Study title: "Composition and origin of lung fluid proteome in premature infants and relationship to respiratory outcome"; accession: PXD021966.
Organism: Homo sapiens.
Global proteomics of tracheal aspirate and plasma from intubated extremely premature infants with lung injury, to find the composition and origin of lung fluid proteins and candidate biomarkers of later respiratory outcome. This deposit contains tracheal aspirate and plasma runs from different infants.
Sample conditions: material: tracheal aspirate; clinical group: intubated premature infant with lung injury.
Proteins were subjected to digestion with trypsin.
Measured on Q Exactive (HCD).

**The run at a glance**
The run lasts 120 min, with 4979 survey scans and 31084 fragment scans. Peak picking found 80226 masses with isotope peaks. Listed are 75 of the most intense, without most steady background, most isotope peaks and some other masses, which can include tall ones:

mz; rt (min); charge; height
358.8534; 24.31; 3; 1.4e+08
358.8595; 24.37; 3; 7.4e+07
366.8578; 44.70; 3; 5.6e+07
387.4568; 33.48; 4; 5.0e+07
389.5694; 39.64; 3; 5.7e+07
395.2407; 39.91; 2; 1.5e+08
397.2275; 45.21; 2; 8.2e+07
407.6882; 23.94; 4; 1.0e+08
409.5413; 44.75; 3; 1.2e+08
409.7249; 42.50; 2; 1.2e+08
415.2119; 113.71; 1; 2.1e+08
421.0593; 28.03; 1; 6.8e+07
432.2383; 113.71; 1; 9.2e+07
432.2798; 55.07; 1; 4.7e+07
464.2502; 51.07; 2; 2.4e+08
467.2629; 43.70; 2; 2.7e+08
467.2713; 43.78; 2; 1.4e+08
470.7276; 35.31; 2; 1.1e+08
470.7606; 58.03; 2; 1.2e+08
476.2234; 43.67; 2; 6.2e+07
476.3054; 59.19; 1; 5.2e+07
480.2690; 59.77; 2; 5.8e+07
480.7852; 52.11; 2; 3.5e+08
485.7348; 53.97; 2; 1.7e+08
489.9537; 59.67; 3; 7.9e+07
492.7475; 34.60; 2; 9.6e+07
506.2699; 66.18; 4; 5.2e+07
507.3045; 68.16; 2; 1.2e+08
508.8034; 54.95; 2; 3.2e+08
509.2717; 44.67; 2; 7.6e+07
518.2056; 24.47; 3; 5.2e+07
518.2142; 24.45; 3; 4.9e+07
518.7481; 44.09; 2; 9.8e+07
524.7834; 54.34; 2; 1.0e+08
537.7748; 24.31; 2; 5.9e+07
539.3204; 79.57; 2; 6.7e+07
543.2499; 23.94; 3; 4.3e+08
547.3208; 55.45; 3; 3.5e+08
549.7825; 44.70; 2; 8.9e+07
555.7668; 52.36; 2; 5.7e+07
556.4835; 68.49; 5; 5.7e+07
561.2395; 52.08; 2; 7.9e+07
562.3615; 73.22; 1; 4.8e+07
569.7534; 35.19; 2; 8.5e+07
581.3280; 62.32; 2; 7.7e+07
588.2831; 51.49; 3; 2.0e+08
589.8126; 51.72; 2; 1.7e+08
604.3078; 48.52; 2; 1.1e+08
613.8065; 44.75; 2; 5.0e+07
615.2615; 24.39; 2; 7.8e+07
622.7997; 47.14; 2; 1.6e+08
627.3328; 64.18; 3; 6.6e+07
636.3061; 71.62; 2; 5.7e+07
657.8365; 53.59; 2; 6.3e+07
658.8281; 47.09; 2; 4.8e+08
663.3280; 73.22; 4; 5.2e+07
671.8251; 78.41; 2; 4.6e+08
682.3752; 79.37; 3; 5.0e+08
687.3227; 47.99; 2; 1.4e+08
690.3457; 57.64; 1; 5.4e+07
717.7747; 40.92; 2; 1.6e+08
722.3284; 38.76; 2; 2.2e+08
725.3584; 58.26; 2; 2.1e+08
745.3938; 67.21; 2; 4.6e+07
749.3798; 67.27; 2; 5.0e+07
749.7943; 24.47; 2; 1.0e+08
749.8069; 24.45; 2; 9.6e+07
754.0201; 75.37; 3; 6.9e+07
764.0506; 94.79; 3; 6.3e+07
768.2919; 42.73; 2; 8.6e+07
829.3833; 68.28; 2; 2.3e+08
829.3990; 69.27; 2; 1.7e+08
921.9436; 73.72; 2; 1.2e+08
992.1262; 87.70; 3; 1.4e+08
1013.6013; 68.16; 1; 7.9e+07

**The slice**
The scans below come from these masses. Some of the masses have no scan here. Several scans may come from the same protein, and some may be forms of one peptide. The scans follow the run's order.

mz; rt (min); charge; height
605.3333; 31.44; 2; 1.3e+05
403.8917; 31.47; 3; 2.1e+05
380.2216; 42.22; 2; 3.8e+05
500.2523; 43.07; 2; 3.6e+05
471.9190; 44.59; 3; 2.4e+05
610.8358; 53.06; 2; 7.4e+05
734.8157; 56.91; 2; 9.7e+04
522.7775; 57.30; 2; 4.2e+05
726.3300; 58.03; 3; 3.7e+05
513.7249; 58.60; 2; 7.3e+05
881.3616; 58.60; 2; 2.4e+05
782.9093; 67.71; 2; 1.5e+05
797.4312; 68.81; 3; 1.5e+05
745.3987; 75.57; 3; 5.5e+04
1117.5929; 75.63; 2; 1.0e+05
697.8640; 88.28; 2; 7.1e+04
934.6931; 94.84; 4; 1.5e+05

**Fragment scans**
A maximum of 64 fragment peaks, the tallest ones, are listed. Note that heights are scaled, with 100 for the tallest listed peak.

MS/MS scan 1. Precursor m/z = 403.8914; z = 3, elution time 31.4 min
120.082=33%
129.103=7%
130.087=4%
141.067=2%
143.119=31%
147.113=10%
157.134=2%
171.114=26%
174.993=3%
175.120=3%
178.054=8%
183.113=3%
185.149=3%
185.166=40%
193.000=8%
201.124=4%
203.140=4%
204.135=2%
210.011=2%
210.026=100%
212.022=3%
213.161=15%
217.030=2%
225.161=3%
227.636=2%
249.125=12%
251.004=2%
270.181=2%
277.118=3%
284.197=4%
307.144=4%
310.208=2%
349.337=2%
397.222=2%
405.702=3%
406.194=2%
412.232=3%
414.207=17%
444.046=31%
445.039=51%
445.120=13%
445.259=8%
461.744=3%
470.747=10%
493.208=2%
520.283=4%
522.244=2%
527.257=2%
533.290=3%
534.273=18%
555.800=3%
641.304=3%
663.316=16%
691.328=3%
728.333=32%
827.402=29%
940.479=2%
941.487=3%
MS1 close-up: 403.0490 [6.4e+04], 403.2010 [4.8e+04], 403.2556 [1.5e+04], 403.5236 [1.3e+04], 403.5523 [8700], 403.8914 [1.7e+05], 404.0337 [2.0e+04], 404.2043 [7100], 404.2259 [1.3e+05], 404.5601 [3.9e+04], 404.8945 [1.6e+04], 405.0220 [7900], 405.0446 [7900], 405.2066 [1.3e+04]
Peptide matches:
1) VAVIVSNDHAGK, probability 99%
Annotation:
120.082=33% unknown
129.103=7% y1-H2O
130.087=4% y1-NH3
141.067=2% unknown
143.119=31% a2
147.113=10% y1
157.134=2% unknown
171.114=26% b2
174.993=3% unknown
175.120=3% unknown
178.054=8% unknown
183.113=3% unknown
185.149=3% unknown
185.166=40% unknown
193.000=8% unknown
201.124=4% unknown
203.140=4% unknown
204.135=2% y2
210.011=2% unknown
210.026=100% unknown
212.022=3% unknown
213.161=15% unknown
217.030=2% unknown
225.161=3% unknown
227.636=2% unknown
249.125=12% unknown
251.004=2% unknown
270.181=2% b3
277.118=3% unknown
284.197=4% internal AVI
307.144=4% unknown
310.208=2% unknown
349.337=2% unknown
397.222=2% unknown
405.702=3% unknown
406.194=2% unknown
412.232=3% y4
414.207=17% y8++
444.046=31% unknown
445.039=51% unknown
445.120=13% unknown
445.259=8% unknown
461.744=3% y9-H2O++
470.747=10% y9++
493.208=2% unknown
520.283=4% y10++
522.244=2% unknown
527.257=2% y5
533.290=3% unknown
534.273=18% unknown
555.800=3% y11++
641.304=3% y6
663.316=16% unknown
691.328=3% unknown
728.333=32% y7
827.402=29% y8
940.479=2% y9
941.487=3% unknown

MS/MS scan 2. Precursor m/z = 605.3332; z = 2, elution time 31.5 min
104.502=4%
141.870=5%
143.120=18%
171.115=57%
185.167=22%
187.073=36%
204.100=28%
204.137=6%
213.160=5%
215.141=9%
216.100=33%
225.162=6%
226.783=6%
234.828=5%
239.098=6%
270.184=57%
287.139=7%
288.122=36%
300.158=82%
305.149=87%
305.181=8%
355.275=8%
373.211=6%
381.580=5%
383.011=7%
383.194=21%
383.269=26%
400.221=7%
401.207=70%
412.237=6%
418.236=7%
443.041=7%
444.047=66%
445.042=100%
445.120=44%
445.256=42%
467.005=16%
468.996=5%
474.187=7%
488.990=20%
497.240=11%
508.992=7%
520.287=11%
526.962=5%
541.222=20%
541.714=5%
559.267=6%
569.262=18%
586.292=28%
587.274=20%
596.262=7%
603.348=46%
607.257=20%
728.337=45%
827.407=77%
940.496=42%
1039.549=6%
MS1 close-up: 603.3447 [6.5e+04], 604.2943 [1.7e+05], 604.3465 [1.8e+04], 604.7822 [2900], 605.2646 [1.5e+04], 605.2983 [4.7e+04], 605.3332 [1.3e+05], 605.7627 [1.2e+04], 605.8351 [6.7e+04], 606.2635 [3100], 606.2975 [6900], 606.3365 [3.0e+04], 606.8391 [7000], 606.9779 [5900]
Same neutral mass as scan 1, at another charge and at about the same time. Recurring here: that scan's b2, b3, y2, y4, y7, y8, y9 and y10++.
Peptide matches:
1) VAVIVSNDHAGK, probability 99%
Annotation:
104.502=4% unknown
141.870=5% unknown
143.120=18% a2
171.115=57% b2
185.167=22% unknown
187.073=36% unknown
204.100=28% unknown
204.137=6% y2
213.160=5% unknown
215.141=9% unknown
216.100=33% unknown
225.162=6% unknown
226.783=6% unknown
234.828=5% unknown
239.098=6% unknown
270.184=57% b3
287.139=7% unknown
288.122=36% unknown
300.158=82% unknown
305.149=87% unknown
305.181=8% unknown
355.275=8% a4
373.211=6% unknown
381.580=5% unknown
383.011=7% unknown
383.194=21% unknown
383.269=26% b4
400.221=7% unknown
401.207=70% unknown
412.237=6% y4
418.236=7% unknown
443.041=7% unknown
444.047=66% unknown
445.042=100% unknown
445.120=44% unknown
445.256=42% unknown
467.005=16% unknown
468.996=5% unknown
474.187=7% unknown
488.990=20% unknown
497.240=11% unknown
508.992=7% unknown
520.287=11% y10++
526.962=5% unknown
541.222=20% unknown
541.714=5% unknown
559.267=6% unknown
569.262=18% unknown
586.292=28% unknown
587.274=20% unknown
596.262=7% unknown
603.348=46% unknown
607.257=20% unknown
728.337=45% y7
827.407=77% y8
940.496=42% y9
1039.549=6% y10

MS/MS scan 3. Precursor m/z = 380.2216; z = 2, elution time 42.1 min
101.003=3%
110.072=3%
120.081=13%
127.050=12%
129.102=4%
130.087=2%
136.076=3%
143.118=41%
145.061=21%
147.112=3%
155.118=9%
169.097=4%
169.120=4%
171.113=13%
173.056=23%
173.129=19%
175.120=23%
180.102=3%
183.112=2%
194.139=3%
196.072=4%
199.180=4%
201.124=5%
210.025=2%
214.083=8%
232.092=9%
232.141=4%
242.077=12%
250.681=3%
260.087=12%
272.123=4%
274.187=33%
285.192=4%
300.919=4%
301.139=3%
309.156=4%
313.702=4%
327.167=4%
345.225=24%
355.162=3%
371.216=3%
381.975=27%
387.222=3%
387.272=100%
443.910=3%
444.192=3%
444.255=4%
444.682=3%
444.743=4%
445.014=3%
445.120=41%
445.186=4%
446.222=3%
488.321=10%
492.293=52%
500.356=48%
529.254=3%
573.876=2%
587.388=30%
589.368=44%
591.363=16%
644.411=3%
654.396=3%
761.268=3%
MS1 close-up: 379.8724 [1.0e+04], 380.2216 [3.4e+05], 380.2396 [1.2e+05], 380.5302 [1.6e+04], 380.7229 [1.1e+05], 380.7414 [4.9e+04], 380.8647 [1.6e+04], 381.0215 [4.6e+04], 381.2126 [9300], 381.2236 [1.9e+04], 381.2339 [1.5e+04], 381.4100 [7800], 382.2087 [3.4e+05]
Peptide matches:
1) DGSLLVR, probability 99%
Annotation:
101.003=3% unknown
110.072=3% unknown
120.081=13% unknown
127.050=12% unknown
129.102=4% unknown
130.087=2% unknown
136.076=3% unknown
143.118=41% unknown
145.061=21% a2
147.112=3% unknown
155.118=9% unknown
169.097=4% unknown
169.120=4% unknown
171.113=13% unknown
173.056=23% b2
173.129=19% internal SL-CO
175.120=23% y1
180.102=3% unknown
183.112=2% internal SL-H2O
194.139=3% unknown
196.072=4% unknown
199.180=4% unknown
201.124=5% internal SL
210.025=2% unknown
214.083=8% unknown
232.092=9% a3
232.141=4% unknown
242.077=12% b3-H2O
250.681=3% y4++
260.087=12% b3
272.123=4% unknown
274.187=33% y2
285.192=4% y5-H2O++
300.919=4% unknown
301.139=3% unknown
309.156=4% unknown
313.702=4% y6-H2O++
327.167=4% unknown
345.225=24% unknown
355.162=3% b4-H2O
371.216=3% precursor-H2O++
381.975=27% unknown
387.222=3% unknown
387.272=100% y3
443.910=3% unknown
444.192=3% unknown
444.255=4% unknown
444.682=3% unknown
444.743=4% unknown
445.014=3% unknown
445.120=41% unknown
445.186=4% unknown
446.222=3% unknown
488.321=10% unknown
492.293=52% unknown
500.356=48% y4
529.254=3% unknown
573.876=2% unknown
587.388=30% y5
589.368=44% unknown
591.363=16% unknown
644.411=3% y6
654.396=3% unknown
761.268=3% unknown

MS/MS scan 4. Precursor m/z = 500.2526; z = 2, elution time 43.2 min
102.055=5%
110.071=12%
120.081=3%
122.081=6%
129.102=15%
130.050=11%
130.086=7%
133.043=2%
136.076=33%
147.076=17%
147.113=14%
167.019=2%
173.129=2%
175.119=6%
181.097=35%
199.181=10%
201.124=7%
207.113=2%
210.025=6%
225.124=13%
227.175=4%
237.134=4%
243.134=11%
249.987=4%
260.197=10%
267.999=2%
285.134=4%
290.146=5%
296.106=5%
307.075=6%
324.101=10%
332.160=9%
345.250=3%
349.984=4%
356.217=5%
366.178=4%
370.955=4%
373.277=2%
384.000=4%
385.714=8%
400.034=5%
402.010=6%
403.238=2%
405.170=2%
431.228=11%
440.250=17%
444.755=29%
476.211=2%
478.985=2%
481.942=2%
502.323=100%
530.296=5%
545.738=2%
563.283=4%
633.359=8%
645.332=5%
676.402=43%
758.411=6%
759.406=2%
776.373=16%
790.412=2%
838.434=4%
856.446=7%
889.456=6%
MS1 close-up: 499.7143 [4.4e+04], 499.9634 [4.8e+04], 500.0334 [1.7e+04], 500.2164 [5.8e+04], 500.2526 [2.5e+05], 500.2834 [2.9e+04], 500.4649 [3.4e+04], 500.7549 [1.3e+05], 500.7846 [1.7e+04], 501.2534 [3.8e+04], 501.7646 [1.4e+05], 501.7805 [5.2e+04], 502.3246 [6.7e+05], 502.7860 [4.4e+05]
Peptide matches: no peptide assigned

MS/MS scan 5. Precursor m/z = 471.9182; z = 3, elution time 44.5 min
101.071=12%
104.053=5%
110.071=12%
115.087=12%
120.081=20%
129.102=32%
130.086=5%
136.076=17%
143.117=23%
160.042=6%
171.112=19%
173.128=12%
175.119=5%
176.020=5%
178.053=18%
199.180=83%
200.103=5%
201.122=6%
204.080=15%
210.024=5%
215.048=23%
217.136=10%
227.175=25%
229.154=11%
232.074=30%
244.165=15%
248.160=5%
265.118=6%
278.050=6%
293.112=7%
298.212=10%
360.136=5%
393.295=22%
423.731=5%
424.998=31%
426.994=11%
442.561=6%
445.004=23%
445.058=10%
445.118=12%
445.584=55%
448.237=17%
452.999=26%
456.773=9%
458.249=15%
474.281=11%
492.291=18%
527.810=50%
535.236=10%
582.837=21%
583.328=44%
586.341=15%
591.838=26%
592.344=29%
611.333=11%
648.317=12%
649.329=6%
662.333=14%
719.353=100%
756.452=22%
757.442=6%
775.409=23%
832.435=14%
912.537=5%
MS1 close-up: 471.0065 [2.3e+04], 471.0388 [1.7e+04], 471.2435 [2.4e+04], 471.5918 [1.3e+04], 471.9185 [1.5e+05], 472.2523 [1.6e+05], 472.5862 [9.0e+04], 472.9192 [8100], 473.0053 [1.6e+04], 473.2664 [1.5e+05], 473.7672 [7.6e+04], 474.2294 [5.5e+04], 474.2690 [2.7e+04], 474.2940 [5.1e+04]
Peptide matches:
1) AC(+57.02)QAAGVAVKPWR, probability 99%
Annotation:
101.071=12% imm. Q
104.053=5% unknown
110.071=12% unknown
115.087=12% unknown
120.081=20% unknown
129.102=32% unknown
130.086=5% unknown
136.076=17% unknown
143.117=23% unknown
160.042=6% unknown
171.112=19% unknown
173.128=12% unknown
175.119=5% y1
176.020=5% unknown
178.053=18% unknown
199.180=83% unknown
200.103=5% internal AAG
201.122=6% unknown
204.080=15% a2
210.024=5% unknown
215.048=23% unknown
217.136=10% unknown
227.175=25% unknown
229.154=11% unknown
232.074=30% b2
244.165=15% unknown
248.160=5% unknown
265.118=6% unknown
278.050=6% unknown
293.112=7% unknown
298.212=10% unknown
360.136=5% b3
393.295=22% unknown
423.731=5% unknown
424.998=31% unknown
426.994=11% unknown
442.561=6% unknown
445.004=23% unknown
445.058=10% unknown
445.118=12% unknown
445.584=55% unknown
448.237=17% y12+++
452.999=26% unknown
456.773=9% y8++
458.249=15% y3
474.281=11% unknown
492.291=18% y9++
527.810=50% y10++
535.236=10% unknown
582.837=21% unknown
583.328=44% y11-NH3++
586.341=15% y4
591.838=26% y11++
592.344=29% y11++ isotope
611.333=11% unknown
648.317=12% unknown
649.329=6% unknown
662.333=14% unknown
719.353=100% unknown
756.452=22% y6
757.442=6% unknown
775.409=23% unknown
832.435=14% unknown
912.537=5% y8

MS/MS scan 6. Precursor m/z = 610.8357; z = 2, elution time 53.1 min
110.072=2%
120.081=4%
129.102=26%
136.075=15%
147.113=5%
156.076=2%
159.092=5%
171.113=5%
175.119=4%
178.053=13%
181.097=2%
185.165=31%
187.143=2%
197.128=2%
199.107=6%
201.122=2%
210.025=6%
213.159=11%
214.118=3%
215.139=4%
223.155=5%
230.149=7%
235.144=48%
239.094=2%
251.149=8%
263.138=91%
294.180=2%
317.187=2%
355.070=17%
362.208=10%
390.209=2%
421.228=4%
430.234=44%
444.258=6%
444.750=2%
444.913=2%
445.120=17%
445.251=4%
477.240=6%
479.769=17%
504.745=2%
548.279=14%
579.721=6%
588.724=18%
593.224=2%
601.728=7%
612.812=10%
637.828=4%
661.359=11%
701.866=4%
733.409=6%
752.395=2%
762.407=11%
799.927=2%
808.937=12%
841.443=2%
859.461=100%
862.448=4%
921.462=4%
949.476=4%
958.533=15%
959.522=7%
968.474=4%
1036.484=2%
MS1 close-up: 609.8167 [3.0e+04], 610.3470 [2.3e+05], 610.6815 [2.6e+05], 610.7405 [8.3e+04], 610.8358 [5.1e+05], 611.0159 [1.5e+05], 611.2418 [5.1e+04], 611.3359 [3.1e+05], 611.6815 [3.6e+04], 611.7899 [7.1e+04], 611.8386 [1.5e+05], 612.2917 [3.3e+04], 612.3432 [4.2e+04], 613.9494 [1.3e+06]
Peptide matches:
1) YVVPTLASQSR, probability 99%
Annotation:
110.072=2% unknown
120.081=4% unknown
129.102=26% unknown
136.075=15% imm. Y
147.113=5% unknown
156.076=2% unknown
159.092=5% unknown
171.113=5% internal PT-CO
175.119=4% y1
178.053=13% unknown
181.097=2% internal PT-H2O
185.165=31% unknown
187.143=2% internal TL-CO
197.128=2% internal VP
199.107=6% internal PT
201.122=2% unknown
210.025=6% unknown
213.159=11% unknown
214.118=3% unknown
215.139=4% internal TL
223.155=5% unknown
230.149=7% unknown
235.144=48% a2
239.094=2% unknown
251.149=8% unknown
263.138=91% b2
294.180=2% unknown
317.187=2% unknown
355.070=17% unknown
362.208=10% b3
390.209=2% y3
421.228=4% y8-H2O++
430.234=44% y8++
444.258=6% unknown
444.750=2% unknown
444.913=2% unknown
445.120=17% unknown
445.251=4% unknown
477.240=6% y4
479.769=17% y9++
504.745=2% unknown
548.279=14% y5
579.721=6% unknown
588.724=18% unknown
593.224=2% unknown
601.728=7% unknown
612.812=10% unknown
637.828=4% unknown
661.359=11% y6
701.866=4% unknown
733.409=6% unknown
752.395=2% unknown
762.407=11% y7
799.927=2% unknown
808.937=12% unknown
841.443=2% y8-H2O
859.461=100% y8
862.448=4% unknown
921.462=4% unknown
949.476=4% unknown
958.533=15% y9
959.522=7% b9
968.474=4% unknown
1036.484=2% unknown

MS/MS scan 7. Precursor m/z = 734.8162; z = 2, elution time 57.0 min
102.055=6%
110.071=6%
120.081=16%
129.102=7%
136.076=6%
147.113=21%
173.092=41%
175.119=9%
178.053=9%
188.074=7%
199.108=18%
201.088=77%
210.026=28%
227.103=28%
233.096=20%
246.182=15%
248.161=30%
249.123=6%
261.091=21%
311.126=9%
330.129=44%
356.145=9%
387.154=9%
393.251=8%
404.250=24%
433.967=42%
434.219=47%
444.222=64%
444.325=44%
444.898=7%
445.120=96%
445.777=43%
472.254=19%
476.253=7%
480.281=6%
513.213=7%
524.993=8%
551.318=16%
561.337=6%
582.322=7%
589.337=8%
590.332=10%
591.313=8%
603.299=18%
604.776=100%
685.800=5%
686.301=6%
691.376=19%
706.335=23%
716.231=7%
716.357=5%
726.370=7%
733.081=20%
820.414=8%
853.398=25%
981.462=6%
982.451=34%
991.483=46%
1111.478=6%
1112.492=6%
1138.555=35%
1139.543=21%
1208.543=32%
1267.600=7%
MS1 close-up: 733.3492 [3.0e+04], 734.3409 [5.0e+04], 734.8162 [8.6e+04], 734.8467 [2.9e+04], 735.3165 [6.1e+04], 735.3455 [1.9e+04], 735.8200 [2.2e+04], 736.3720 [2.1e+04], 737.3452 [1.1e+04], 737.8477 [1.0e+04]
Peptide matches:
1) MEPEEFDSDTLR, probability 99%
Annotation:
102.055=6% imm. E
110.071=6% unknown
120.081=16% imm. F
129.102=7% unknown
136.076=6% unknown
147.113=21% unknown
173.092=41% unknown
175.119=9% y1
178.053=9% unknown
188.074=7% unknown
199.108=18% unknown
201.088=77% unknown
210.026=28% unknown
227.103=28% unknown
233.096=20% a2
246.182=15% unknown
248.161=30% unknown
249.123=6% unknown
261.091=21% b2
311.126=9% unknown
330.129=44% unknown
356.145=9% internal EPE
387.154=9% unknown
393.251=8% unknown
404.250=24% unknown
433.967=42% unknown
434.219=47% unknown
444.222=64% unknown
444.325=44% unknown
444.898=7% unknown
445.120=96% unknown
445.777=43% unknown
472.254=19% unknown
476.253=7% unknown
480.281=6% unknown
513.213=7% unknown
524.993=8% unknown
551.318=16% unknown
561.337=6% unknown
582.322=7% unknown
589.337=8% unknown
590.332=10% unknown
591.313=8% y5
603.299=18% unknown
604.776=100% y10++
685.800=5% unknown
686.301=6% unknown
691.376=19% unknown
706.335=23% y6
716.231=7% unknown
716.357=5% unknown
726.370=7% unknown
733.081=20% unknown
820.414=8% unknown
853.398=25% y7
981.462=6% unknown
982.451=34% y8
991.483=46% unknown
1111.478=6% y9
1112.492=6% unknown
1138.555=35% unknown
1139.543=21% unknown
1208.543=32% y10
1267.600=7% unknown

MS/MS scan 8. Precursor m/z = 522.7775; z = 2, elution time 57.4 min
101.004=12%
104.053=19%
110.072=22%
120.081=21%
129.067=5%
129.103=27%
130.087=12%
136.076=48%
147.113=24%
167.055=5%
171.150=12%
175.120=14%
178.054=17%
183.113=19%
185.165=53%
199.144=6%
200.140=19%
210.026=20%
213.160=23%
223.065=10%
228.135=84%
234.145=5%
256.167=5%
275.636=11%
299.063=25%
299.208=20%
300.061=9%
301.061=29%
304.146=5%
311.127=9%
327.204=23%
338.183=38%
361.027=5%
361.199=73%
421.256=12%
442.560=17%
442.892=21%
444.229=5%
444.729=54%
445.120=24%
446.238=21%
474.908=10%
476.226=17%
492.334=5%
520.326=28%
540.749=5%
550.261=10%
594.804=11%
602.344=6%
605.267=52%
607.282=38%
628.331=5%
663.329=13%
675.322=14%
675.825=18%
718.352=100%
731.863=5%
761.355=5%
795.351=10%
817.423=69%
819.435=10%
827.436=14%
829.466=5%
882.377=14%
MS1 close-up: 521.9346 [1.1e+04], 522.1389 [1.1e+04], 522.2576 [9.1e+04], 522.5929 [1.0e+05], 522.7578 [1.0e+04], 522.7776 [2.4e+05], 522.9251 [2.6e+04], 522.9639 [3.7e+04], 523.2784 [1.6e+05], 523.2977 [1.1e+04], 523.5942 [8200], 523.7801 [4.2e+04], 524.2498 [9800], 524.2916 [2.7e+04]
Peptide matches:
1) AGVVIEDWR, probability 99%
Annotation:
101.004=12% unknown
104.053=19% unknown
110.072=22% unknown
120.081=21% unknown
129.067=5% b2
129.103=27% unknown
130.087=12% unknown
136.076=48% unknown
147.113=24% unknown
167.055=5% unknown
171.150=12% unknown
175.120=14% y1
178.054=17% unknown
183.113=19% unknown
185.165=53% unknown
199.144=6% unknown
200.140=19% a3
210.026=20% unknown
213.160=23% unknown
223.065=10% unknown
228.135=84% b3
234.145=5% unknown
256.167=5% internal GVV
275.636=11% unknown
299.063=25% unknown
299.208=20% a4
300.061=9% unknown
301.061=29% unknown
304.146=5% unknown
311.127=9% unknown
327.204=23% b4
338.183=38% unknown
361.027=5% unknown
361.199=73% y2
421.256=12% unknown
442.560=17% unknown
442.892=21% unknown
444.229=5% unknown
444.729=54% unknown
445.120=24% unknown
446.238=21% unknown
474.908=10% unknown
476.226=17% y3
492.334=5% unknown
520.326=28% unknown
540.749=5% unknown
550.261=10% unknown
594.804=11% unknown
602.344=6% unknown
605.267=52% y4
607.282=38% unknown
628.331=5% unknown
663.329=13% unknown
675.322=14% unknown
675.825=18% unknown
718.352=100% y5
731.863=5% unknown
761.355=5% unknown
795.351=10% unknown
817.423=69% y6
819.435=10% unknown
827.436=14% unknown
829.466=5% unknown
882.377=14% unknown

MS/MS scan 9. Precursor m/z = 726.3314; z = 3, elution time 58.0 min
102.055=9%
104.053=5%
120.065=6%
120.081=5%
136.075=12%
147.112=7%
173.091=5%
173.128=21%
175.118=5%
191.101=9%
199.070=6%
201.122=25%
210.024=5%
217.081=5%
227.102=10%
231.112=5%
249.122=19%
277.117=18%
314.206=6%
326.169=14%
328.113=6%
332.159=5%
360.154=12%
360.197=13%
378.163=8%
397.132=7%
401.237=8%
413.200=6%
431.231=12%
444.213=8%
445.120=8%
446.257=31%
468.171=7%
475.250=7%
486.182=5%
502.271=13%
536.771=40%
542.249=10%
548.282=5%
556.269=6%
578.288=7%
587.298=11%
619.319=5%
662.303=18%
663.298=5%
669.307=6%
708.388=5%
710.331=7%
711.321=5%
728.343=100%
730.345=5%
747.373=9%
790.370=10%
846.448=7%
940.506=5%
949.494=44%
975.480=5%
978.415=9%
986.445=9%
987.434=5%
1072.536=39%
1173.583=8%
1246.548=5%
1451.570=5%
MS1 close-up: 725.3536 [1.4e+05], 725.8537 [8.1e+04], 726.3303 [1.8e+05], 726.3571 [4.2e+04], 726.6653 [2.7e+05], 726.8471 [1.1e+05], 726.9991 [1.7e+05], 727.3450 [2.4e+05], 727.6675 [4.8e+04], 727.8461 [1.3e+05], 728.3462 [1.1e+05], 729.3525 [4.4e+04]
Peptide matches:
1) TVLSPVEPSC(+57.02)EGMQC(+57.02)AAGQR, probability 99%
Annotation:
102.055=9% imm. E
104.053=5% imm. M
120.065=6% unknown
120.081=5% unknown
136.075=12% unknown
147.112=7% unknown
173.091=5% unknown
173.128=21% a2
175.118=5% y1
191.101=9% unknown
199.070=6% unknown
201.122=25% b2
210.024=5% unknown
217.081=5% unknown
227.102=10% unknown
231.112=5% unknown
249.122=19% unknown
277.117=18% unknown
314.206=6% b3
326.169=14% internal PVE
328.113=6% unknown
332.159=5% unknown
360.154=12% unknown
360.197=13% y3
378.163=8% unknown
397.132=7% unknown
401.237=8% b4
413.200=6% internal SPVE
431.231=12% y4
444.213=8% unknown
445.120=8% unknown
446.257=31% unknown
468.171=7% unknown
475.250=7% unknown
486.182=5% unknown
502.271=13% y5
536.771=40% unknown
542.249=10% unknown
548.282=5% unknown
556.269=6% unknown
578.288=7% unknown
587.298=11% unknown
619.319=5% unknown
662.303=18% y6
663.298=5% unknown
669.307=6% unknown
708.388=5% b7-H2O
710.331=7% unknown
711.321=5% unknown
728.343=100% unknown
730.345=5% unknown
747.373=9% unknown
790.370=10% unknown
846.448=7% unknown
940.506=5% unknown
949.494=44% unknown
975.480=5% unknown
978.415=9% y9
986.445=9% unknown
987.434=5% unknown
1072.536=39% unknown
1173.583=8% unknown
1246.548=5% unknown
1451.570=5% y13
Likely co-fragmented peptide: EFTPEVQASWQK (2+, m/z 725.35): 147.112 [y1]; 277.117 [b2]; 378.163 [b3]; 548.282 [y4]; 619.319 [y5]; 747.373 [y6]; 846.448 [y7]; 975.480 [y8]; 1072.536 [y9]; 1173.583 [y10]

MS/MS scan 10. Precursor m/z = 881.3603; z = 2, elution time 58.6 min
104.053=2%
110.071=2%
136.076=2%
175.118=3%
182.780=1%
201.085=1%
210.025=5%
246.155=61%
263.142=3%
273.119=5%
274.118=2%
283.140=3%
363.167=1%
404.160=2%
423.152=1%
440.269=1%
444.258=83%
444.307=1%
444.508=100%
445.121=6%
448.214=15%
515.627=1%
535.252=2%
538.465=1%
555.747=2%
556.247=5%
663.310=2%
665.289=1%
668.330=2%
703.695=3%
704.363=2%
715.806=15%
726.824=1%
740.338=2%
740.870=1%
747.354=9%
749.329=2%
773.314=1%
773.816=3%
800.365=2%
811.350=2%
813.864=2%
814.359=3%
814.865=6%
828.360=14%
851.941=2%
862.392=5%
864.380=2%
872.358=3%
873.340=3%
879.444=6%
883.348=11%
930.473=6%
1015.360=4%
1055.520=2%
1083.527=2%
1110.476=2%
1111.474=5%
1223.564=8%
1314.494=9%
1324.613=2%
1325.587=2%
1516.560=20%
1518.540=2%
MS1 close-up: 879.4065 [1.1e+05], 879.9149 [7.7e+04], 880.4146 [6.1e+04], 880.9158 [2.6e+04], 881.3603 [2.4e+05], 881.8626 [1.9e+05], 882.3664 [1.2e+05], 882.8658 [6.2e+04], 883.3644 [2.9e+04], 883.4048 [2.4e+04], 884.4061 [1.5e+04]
Peptide matches: no reliable match

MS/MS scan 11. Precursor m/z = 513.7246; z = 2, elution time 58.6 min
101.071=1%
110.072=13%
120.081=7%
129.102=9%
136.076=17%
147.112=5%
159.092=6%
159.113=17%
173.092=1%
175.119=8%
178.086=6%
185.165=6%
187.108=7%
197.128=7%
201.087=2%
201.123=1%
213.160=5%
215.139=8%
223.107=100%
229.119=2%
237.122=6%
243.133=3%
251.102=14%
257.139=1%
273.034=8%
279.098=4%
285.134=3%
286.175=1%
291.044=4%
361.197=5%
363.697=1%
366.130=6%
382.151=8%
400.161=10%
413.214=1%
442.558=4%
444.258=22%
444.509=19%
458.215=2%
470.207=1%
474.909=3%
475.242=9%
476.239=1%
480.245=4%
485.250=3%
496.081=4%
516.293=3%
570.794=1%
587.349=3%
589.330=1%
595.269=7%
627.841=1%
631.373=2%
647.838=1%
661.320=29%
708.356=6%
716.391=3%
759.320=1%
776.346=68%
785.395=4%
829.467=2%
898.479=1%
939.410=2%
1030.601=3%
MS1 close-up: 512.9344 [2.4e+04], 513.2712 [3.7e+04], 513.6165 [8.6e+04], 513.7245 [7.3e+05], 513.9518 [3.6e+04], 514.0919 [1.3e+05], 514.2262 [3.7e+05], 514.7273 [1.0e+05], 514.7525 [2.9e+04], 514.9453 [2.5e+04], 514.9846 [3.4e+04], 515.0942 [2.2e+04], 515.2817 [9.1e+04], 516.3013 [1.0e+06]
Peptide matches:
1) SYDWNWR, probability 99%
Annotation:
101.071=1% unknown
110.072=13% unknown
120.081=7% unknown
129.102=9% unknown
136.076=17% imm. Y
147.112=5% unknown
159.092=6% imm. W
159.113=17% unknown
173.092=1% unknown
175.119=8% y1
178.086=6% unknown
185.165=6% unknown
187.108=7% unknown
197.128=7% unknown
201.087=2% unknown
201.123=1% unknown
213.160=5% unknown
215.139=8% unknown
223.107=100% a2
229.119=2% unknown
237.122=6% unknown
243.133=3% unknown
251.102=14% b2
257.139=1% unknown
273.034=8% unknown
279.098=4% internal YD
285.134=3% unknown
286.175=1% unknown
291.044=4% unknown
361.197=5% y2
363.697=1% unknown
366.130=6% b3
382.151=8% unknown
400.161=10% unknown
413.214=1% unknown
442.558=4% unknown
444.258=22% unknown
444.509=19% unknown
458.215=2% y3-NH3
470.207=1% y6++
474.909=3% unknown
475.242=9% y3
476.239=1% unknown
480.245=4% unknown
485.250=3% unknown
496.081=4% unknown
516.293=3% unknown
570.794=1% unknown
587.349=3% unknown
589.330=1% unknown
595.269=7% unknown
627.841=1% unknown
631.373=2% unknown
647.838=1% unknown
661.320=29% y4
708.356=6% unknown
716.391=3% unknown
759.320=1% y5-NH3
776.346=68% y5
785.395=4% unknown
829.467=2% unknown
898.479=1% unknown
939.410=2% y6
1030.601=3% unknown

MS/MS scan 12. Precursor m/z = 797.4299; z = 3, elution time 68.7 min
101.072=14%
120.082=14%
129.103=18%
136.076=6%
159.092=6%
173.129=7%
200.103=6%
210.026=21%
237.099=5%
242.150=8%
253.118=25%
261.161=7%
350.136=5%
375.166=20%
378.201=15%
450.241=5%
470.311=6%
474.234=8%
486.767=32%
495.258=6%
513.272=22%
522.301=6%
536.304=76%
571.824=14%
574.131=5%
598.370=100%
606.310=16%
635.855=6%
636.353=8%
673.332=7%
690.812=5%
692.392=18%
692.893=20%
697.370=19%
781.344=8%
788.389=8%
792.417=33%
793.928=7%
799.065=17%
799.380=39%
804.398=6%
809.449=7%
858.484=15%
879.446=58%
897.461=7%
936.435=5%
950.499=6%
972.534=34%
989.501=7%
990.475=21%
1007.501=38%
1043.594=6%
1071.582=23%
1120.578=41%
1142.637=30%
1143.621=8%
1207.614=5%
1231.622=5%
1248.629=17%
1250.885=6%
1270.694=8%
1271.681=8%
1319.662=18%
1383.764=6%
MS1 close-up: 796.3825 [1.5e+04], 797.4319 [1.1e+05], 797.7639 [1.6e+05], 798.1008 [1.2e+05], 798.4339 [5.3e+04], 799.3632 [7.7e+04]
Peptide matches:
1) RVTLQPYNVAQLQSSVDLSGSK, probability 99%
Annotation:
101.072=14% imm. Q
120.082=14% unknown
129.103=18% y1-H2O
136.076=6% imm. Y
159.092=6% unknown
173.129=7% unknown
200.103=6% internal AQ
210.026=21% unknown
237.099=5% unknown
242.150=8% internal LQ
253.118=25% unknown
261.161=7% unknown
350.136=5% unknown
375.166=20% internal PYN
378.201=15% y4
450.241=5% unknown
470.311=6% b4
474.234=8% internal PYNV
486.767=32% b8++
495.258=6% y10-H2O++
513.272=22% unknown
522.301=6% unknown
536.304=76% b9++
571.824=14% b10++
574.131=5% unknown
598.370=100% b5
606.310=16% y6
635.855=6% b11++
636.353=8% b11++ isotope
673.332=7% internal PYNVAQ
690.812=5% unknown
692.392=18% b12++
692.893=20% b12++ isotope
697.370=19% unknown
781.344=8% unknown
788.389=8% unknown
792.417=33% y8
793.928=7% unknown
799.065=17% unknown
799.380=39% unknown
804.398=6% unknown
809.449=7% unknown
858.484=15% b7
879.446=58% y9
897.461=7% unknown
936.435=5% unknown
950.499=6% b17++
972.534=34% b8
989.501=7% y10-H2O
990.475=21% y10-NH3
1007.501=38% y10
1043.594=6% unknown
1071.582=23% b9
1120.578=41% y11
1142.637=30% b10
1143.621=8% unknown
1207.614=5% unknown
1231.622=5% y12-NH3
1248.629=17% y12
1250.885=6% unknown
1270.694=8% b11
1271.681=8% unknown
1319.662=18% y13
1383.764=6% b12

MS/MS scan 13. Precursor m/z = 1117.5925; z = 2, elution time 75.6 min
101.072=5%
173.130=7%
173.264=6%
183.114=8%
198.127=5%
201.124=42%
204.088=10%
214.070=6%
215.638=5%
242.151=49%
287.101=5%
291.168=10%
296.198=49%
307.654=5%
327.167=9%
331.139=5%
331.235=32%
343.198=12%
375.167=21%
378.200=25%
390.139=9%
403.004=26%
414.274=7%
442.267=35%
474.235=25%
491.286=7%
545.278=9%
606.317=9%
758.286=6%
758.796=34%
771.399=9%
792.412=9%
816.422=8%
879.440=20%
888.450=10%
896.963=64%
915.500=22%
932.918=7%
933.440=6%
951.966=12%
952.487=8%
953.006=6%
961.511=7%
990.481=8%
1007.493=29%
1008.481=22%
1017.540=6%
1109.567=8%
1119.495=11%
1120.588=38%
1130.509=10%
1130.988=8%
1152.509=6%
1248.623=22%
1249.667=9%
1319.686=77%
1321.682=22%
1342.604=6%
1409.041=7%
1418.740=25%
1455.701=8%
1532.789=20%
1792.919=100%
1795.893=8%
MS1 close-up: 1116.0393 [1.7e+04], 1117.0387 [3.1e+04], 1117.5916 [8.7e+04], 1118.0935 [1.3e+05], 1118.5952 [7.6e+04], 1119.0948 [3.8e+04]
Relative to scan 12, the neutral mass is about 156.10 Da lighter. The peaks in common include that scan's y4, y6, y8, y9, y10, y11, y12 and y13. Moved by the same mass: scan 12's b5 to 442.267 (b4 here), b8 to 816.422 (b7 here), b9 to 915.500 (b8 here).
Peptide matches:
1) VTLQPYNVAQLQSSVDLSGSK, probability 99%
Annotation:
101.072=5% imm. Q
173.130=7% a2
173.264=6% unknown
183.114=8% b2-H2O
198.127=5% unknown
201.124=42% b2
204.088=10% unknown
214.070=6% unknown
215.638=5% unknown
242.151=49% internal LQ
287.101=5% unknown
291.168=10% y3
296.198=49% b3-H2O
307.654=5% unknown
327.167=9% unknown
331.139=5% unknown
331.235=32% unknown
343.198=12% internal TLQ
375.167=21% internal PYN
378.200=25% y4
390.139=9% unknown
403.004=26% unknown
414.274=7% a4
442.267=35% b4
474.235=25% internal PYNV
491.286=7% y5
545.278=9% internal PYNVA
606.317=9% y6
758.286=6% unknown
758.796=34% unknown
771.399=9% unknown
792.412=9% y8
816.422=8% b7
879.440=20% y9
888.450=10% y17-NH3++
896.963=64% y17++
915.500=22% b8
932.918=7% unknown
933.440=6% unknown
951.966=12% y18-H2O++
952.487=8% y18-NH3++
953.006=6% unknown
961.511=7% unknown
990.481=8% y10-NH3
1007.493=29% y10
1008.481=22% unknown
1017.540=6% y19++
1109.567=8% unknown
1119.495=11% unknown
1120.588=38% y11
1130.509=10% unknown
1130.988=8% unknown
1152.509=6% unknown
1248.623=22% y12
1249.667=9% unknown
1319.686=77% y13
1321.682=22% unknown
1342.604=6% unknown
1409.041=7% unknown
1418.740=25% y14
1455.701=8% unknown
1532.789=20% y15
1792.919=100% y17
1795.893=8% unknown

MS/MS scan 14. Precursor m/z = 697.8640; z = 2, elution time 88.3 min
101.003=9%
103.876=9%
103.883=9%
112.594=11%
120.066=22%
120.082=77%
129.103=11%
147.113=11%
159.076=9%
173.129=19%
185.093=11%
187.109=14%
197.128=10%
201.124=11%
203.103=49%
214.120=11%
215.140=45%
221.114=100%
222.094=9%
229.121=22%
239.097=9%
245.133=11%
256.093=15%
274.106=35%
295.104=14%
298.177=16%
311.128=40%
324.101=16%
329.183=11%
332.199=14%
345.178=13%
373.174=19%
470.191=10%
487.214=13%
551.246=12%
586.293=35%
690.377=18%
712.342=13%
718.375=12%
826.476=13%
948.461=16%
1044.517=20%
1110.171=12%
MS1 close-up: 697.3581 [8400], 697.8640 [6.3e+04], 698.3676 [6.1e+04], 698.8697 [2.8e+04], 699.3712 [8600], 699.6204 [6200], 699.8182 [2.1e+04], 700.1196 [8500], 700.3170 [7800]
Peptide matches:
1) GTDVNVFNTILTT, probability 99%
Annotation:
101.003=9% unknown
103.876=9% unknown
103.883=9% unknown
112.594=11% unknown
120.066=22% y1
120.082=77% imm. F
129.103=11% unknown
147.113=11% unknown
159.076=9% b2
173.129=19% unknown
185.093=11% unknown
187.109=14% unknown
197.128=10% internal TI-H2O
201.124=11% unknown
203.103=49% y2-H2O
214.120=11% internal VN
215.140=45% internal TI
221.114=100% y2
222.094=9% unknown
229.121=22% unknown
239.097=9% unknown
245.133=11% unknown
256.093=15% b3-H2O
274.106=35% b3
295.104=14% unknown
298.177=16% unknown
311.128=40% unknown
324.101=16% unknown
329.183=11% internal NTI
332.199=14% unknown
345.178=13% a4
373.174=19% b4
470.191=10% b5-NH3
487.214=13% b5
551.246=12% unknown
586.293=35% b6
690.377=18% unknown
712.342=13% unknown
718.375=12% unknown
826.476=13% unknown
948.461=16% b9
1044.517=20% b10-NH3
1110.171=12% unknown

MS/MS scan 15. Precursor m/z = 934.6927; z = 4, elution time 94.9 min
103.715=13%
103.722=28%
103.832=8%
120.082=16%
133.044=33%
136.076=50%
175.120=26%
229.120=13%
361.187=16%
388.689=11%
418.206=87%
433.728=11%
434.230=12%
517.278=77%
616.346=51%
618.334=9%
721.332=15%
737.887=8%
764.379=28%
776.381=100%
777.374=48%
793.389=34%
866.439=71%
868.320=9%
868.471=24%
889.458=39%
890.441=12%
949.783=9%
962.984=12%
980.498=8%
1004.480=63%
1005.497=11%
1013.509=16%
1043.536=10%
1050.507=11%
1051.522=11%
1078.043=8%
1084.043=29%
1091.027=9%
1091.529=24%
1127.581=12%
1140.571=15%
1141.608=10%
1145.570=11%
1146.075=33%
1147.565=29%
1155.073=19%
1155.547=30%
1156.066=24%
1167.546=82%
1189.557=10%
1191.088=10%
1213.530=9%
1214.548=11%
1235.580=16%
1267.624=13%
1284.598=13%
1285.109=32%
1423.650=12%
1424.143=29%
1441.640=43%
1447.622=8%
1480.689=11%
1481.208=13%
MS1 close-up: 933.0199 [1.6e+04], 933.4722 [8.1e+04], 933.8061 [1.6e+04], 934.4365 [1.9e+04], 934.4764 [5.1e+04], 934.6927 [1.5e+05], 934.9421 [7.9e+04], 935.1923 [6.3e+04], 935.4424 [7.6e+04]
Peptide matches:
1) LDGPFAVC(+57.02)HDTLDPRPFLEQC(+57.02)VYDLC(+57.02)VVGGER at M+1, probability 25%
2) LDGPFAVC(+57.02)HDTLDPRPFLEQ(+0.98)C(+57.02)VYDLC(+57.02)VVGGER, probability 10%
Annotation, assuming the first:
103.715=13% unknown
103.722=28% unknown
103.832=8% unknown
120.082=16% imm. F
133.044=33% imm. C(cam)
136.076=50% imm. Y
175.120=26% y1
229.120=13% b2
361.187=16% y3
388.689=11% y7++
418.206=87% y4
433.728=11% unknown
434.230=12% unknown
517.278=77% y5
616.346=51% y6
618.334=9% unknown
721.332=15% b13++
737.887=8% unknown
764.379=28% unknown
776.381=100% y7
777.374=48% unknown
793.389=34% unknown
866.439=71% unknown
868.320=9% unknown
868.471=24% unknown
889.458=39% y8
890.441=12% unknown
949.783=9% unknown
962.984=12% unknown
980.498=8% unknown
1004.480=63% y9
1005.497=11% unknown
1013.509=16% unknown
1043.536=10% unknown
1050.507=11% unknown
1051.522=11% unknown
1078.043=8% unknown
1084.043=29% unknown
1091.027=9% b19++
1091.529=24% b19++ isotope
1127.581=12% unknown
1140.571=15% unknown
1141.608=10% unknown
1145.570=11% unknown
1146.075=33% unknown
1147.565=29% y19++
1155.073=19% b20++
1155.547=30% unknown
1156.066=24% unknown
1167.546=82% y10
1189.557=10% unknown
1191.088=10% unknown
1213.530=9% b11
1214.548=11% unknown
1235.580=16% unknown
1267.624=13% unknown
1284.598=13% b22++
1285.109=32% b22++ isotope
1423.650=12% b24++
1424.143=29% b24++ isotope
1441.640=43% b13
1447.622=8% unknown
1480.689=11% unknown
1481.208=13% unknown

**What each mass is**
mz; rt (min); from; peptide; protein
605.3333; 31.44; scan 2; VAVIVSNDHAGK; FCGBP
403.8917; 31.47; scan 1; VAVIVSNDHAGK; FCGBP
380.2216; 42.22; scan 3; DGSLLVR; FCGBP
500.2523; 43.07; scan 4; unknown; -
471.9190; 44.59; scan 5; AC(+57.02)QAAGVAVKPWR; FCGBP
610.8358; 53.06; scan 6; YVVPTLASQSR; FCGBP
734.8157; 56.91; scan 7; MEPEEFDSDTLR; PDIA4
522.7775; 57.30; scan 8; AGVVIEDWR; FCGBP
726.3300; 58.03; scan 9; TVLSPVEPSC(+57.02)EGMQC(+57.02)AAGQR; FCGBP
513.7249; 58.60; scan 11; SYDWNWR; FCGBP
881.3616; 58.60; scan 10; unknown; -
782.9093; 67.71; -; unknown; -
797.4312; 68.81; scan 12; RVTLQPYNVAQLQSSVDLSGSK; FCGBP
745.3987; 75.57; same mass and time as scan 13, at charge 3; VTLQPYNVAQLQSSVDLSGSK; FCGBP
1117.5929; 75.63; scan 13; VTLQPYNVAQLQSSVDLSGSK; FCGBP
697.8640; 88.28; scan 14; GTDVNVFNTILTT; ANXA1
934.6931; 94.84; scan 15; LDGPFAVC(+57.02)HDTLDPRPFLEQC(+57.02)VYDLC(+57.02)VVGGER at M+1 (only a guess); FCGBP, if the peptide is right

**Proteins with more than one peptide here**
- Scans 1, 2, 3, 5, 6, 8, 9, 11, 12 and 13: 9 peptides of IgGFc-binding protein (FCGBP, Q9Y6R7). These scans cover residues 192-213, 252-262, 435-454, 1792-1798, 1933-1941, 5100-5112, 5335-5341 and 5356-5367 of its 5405 residues. Scan 15 may belong here too.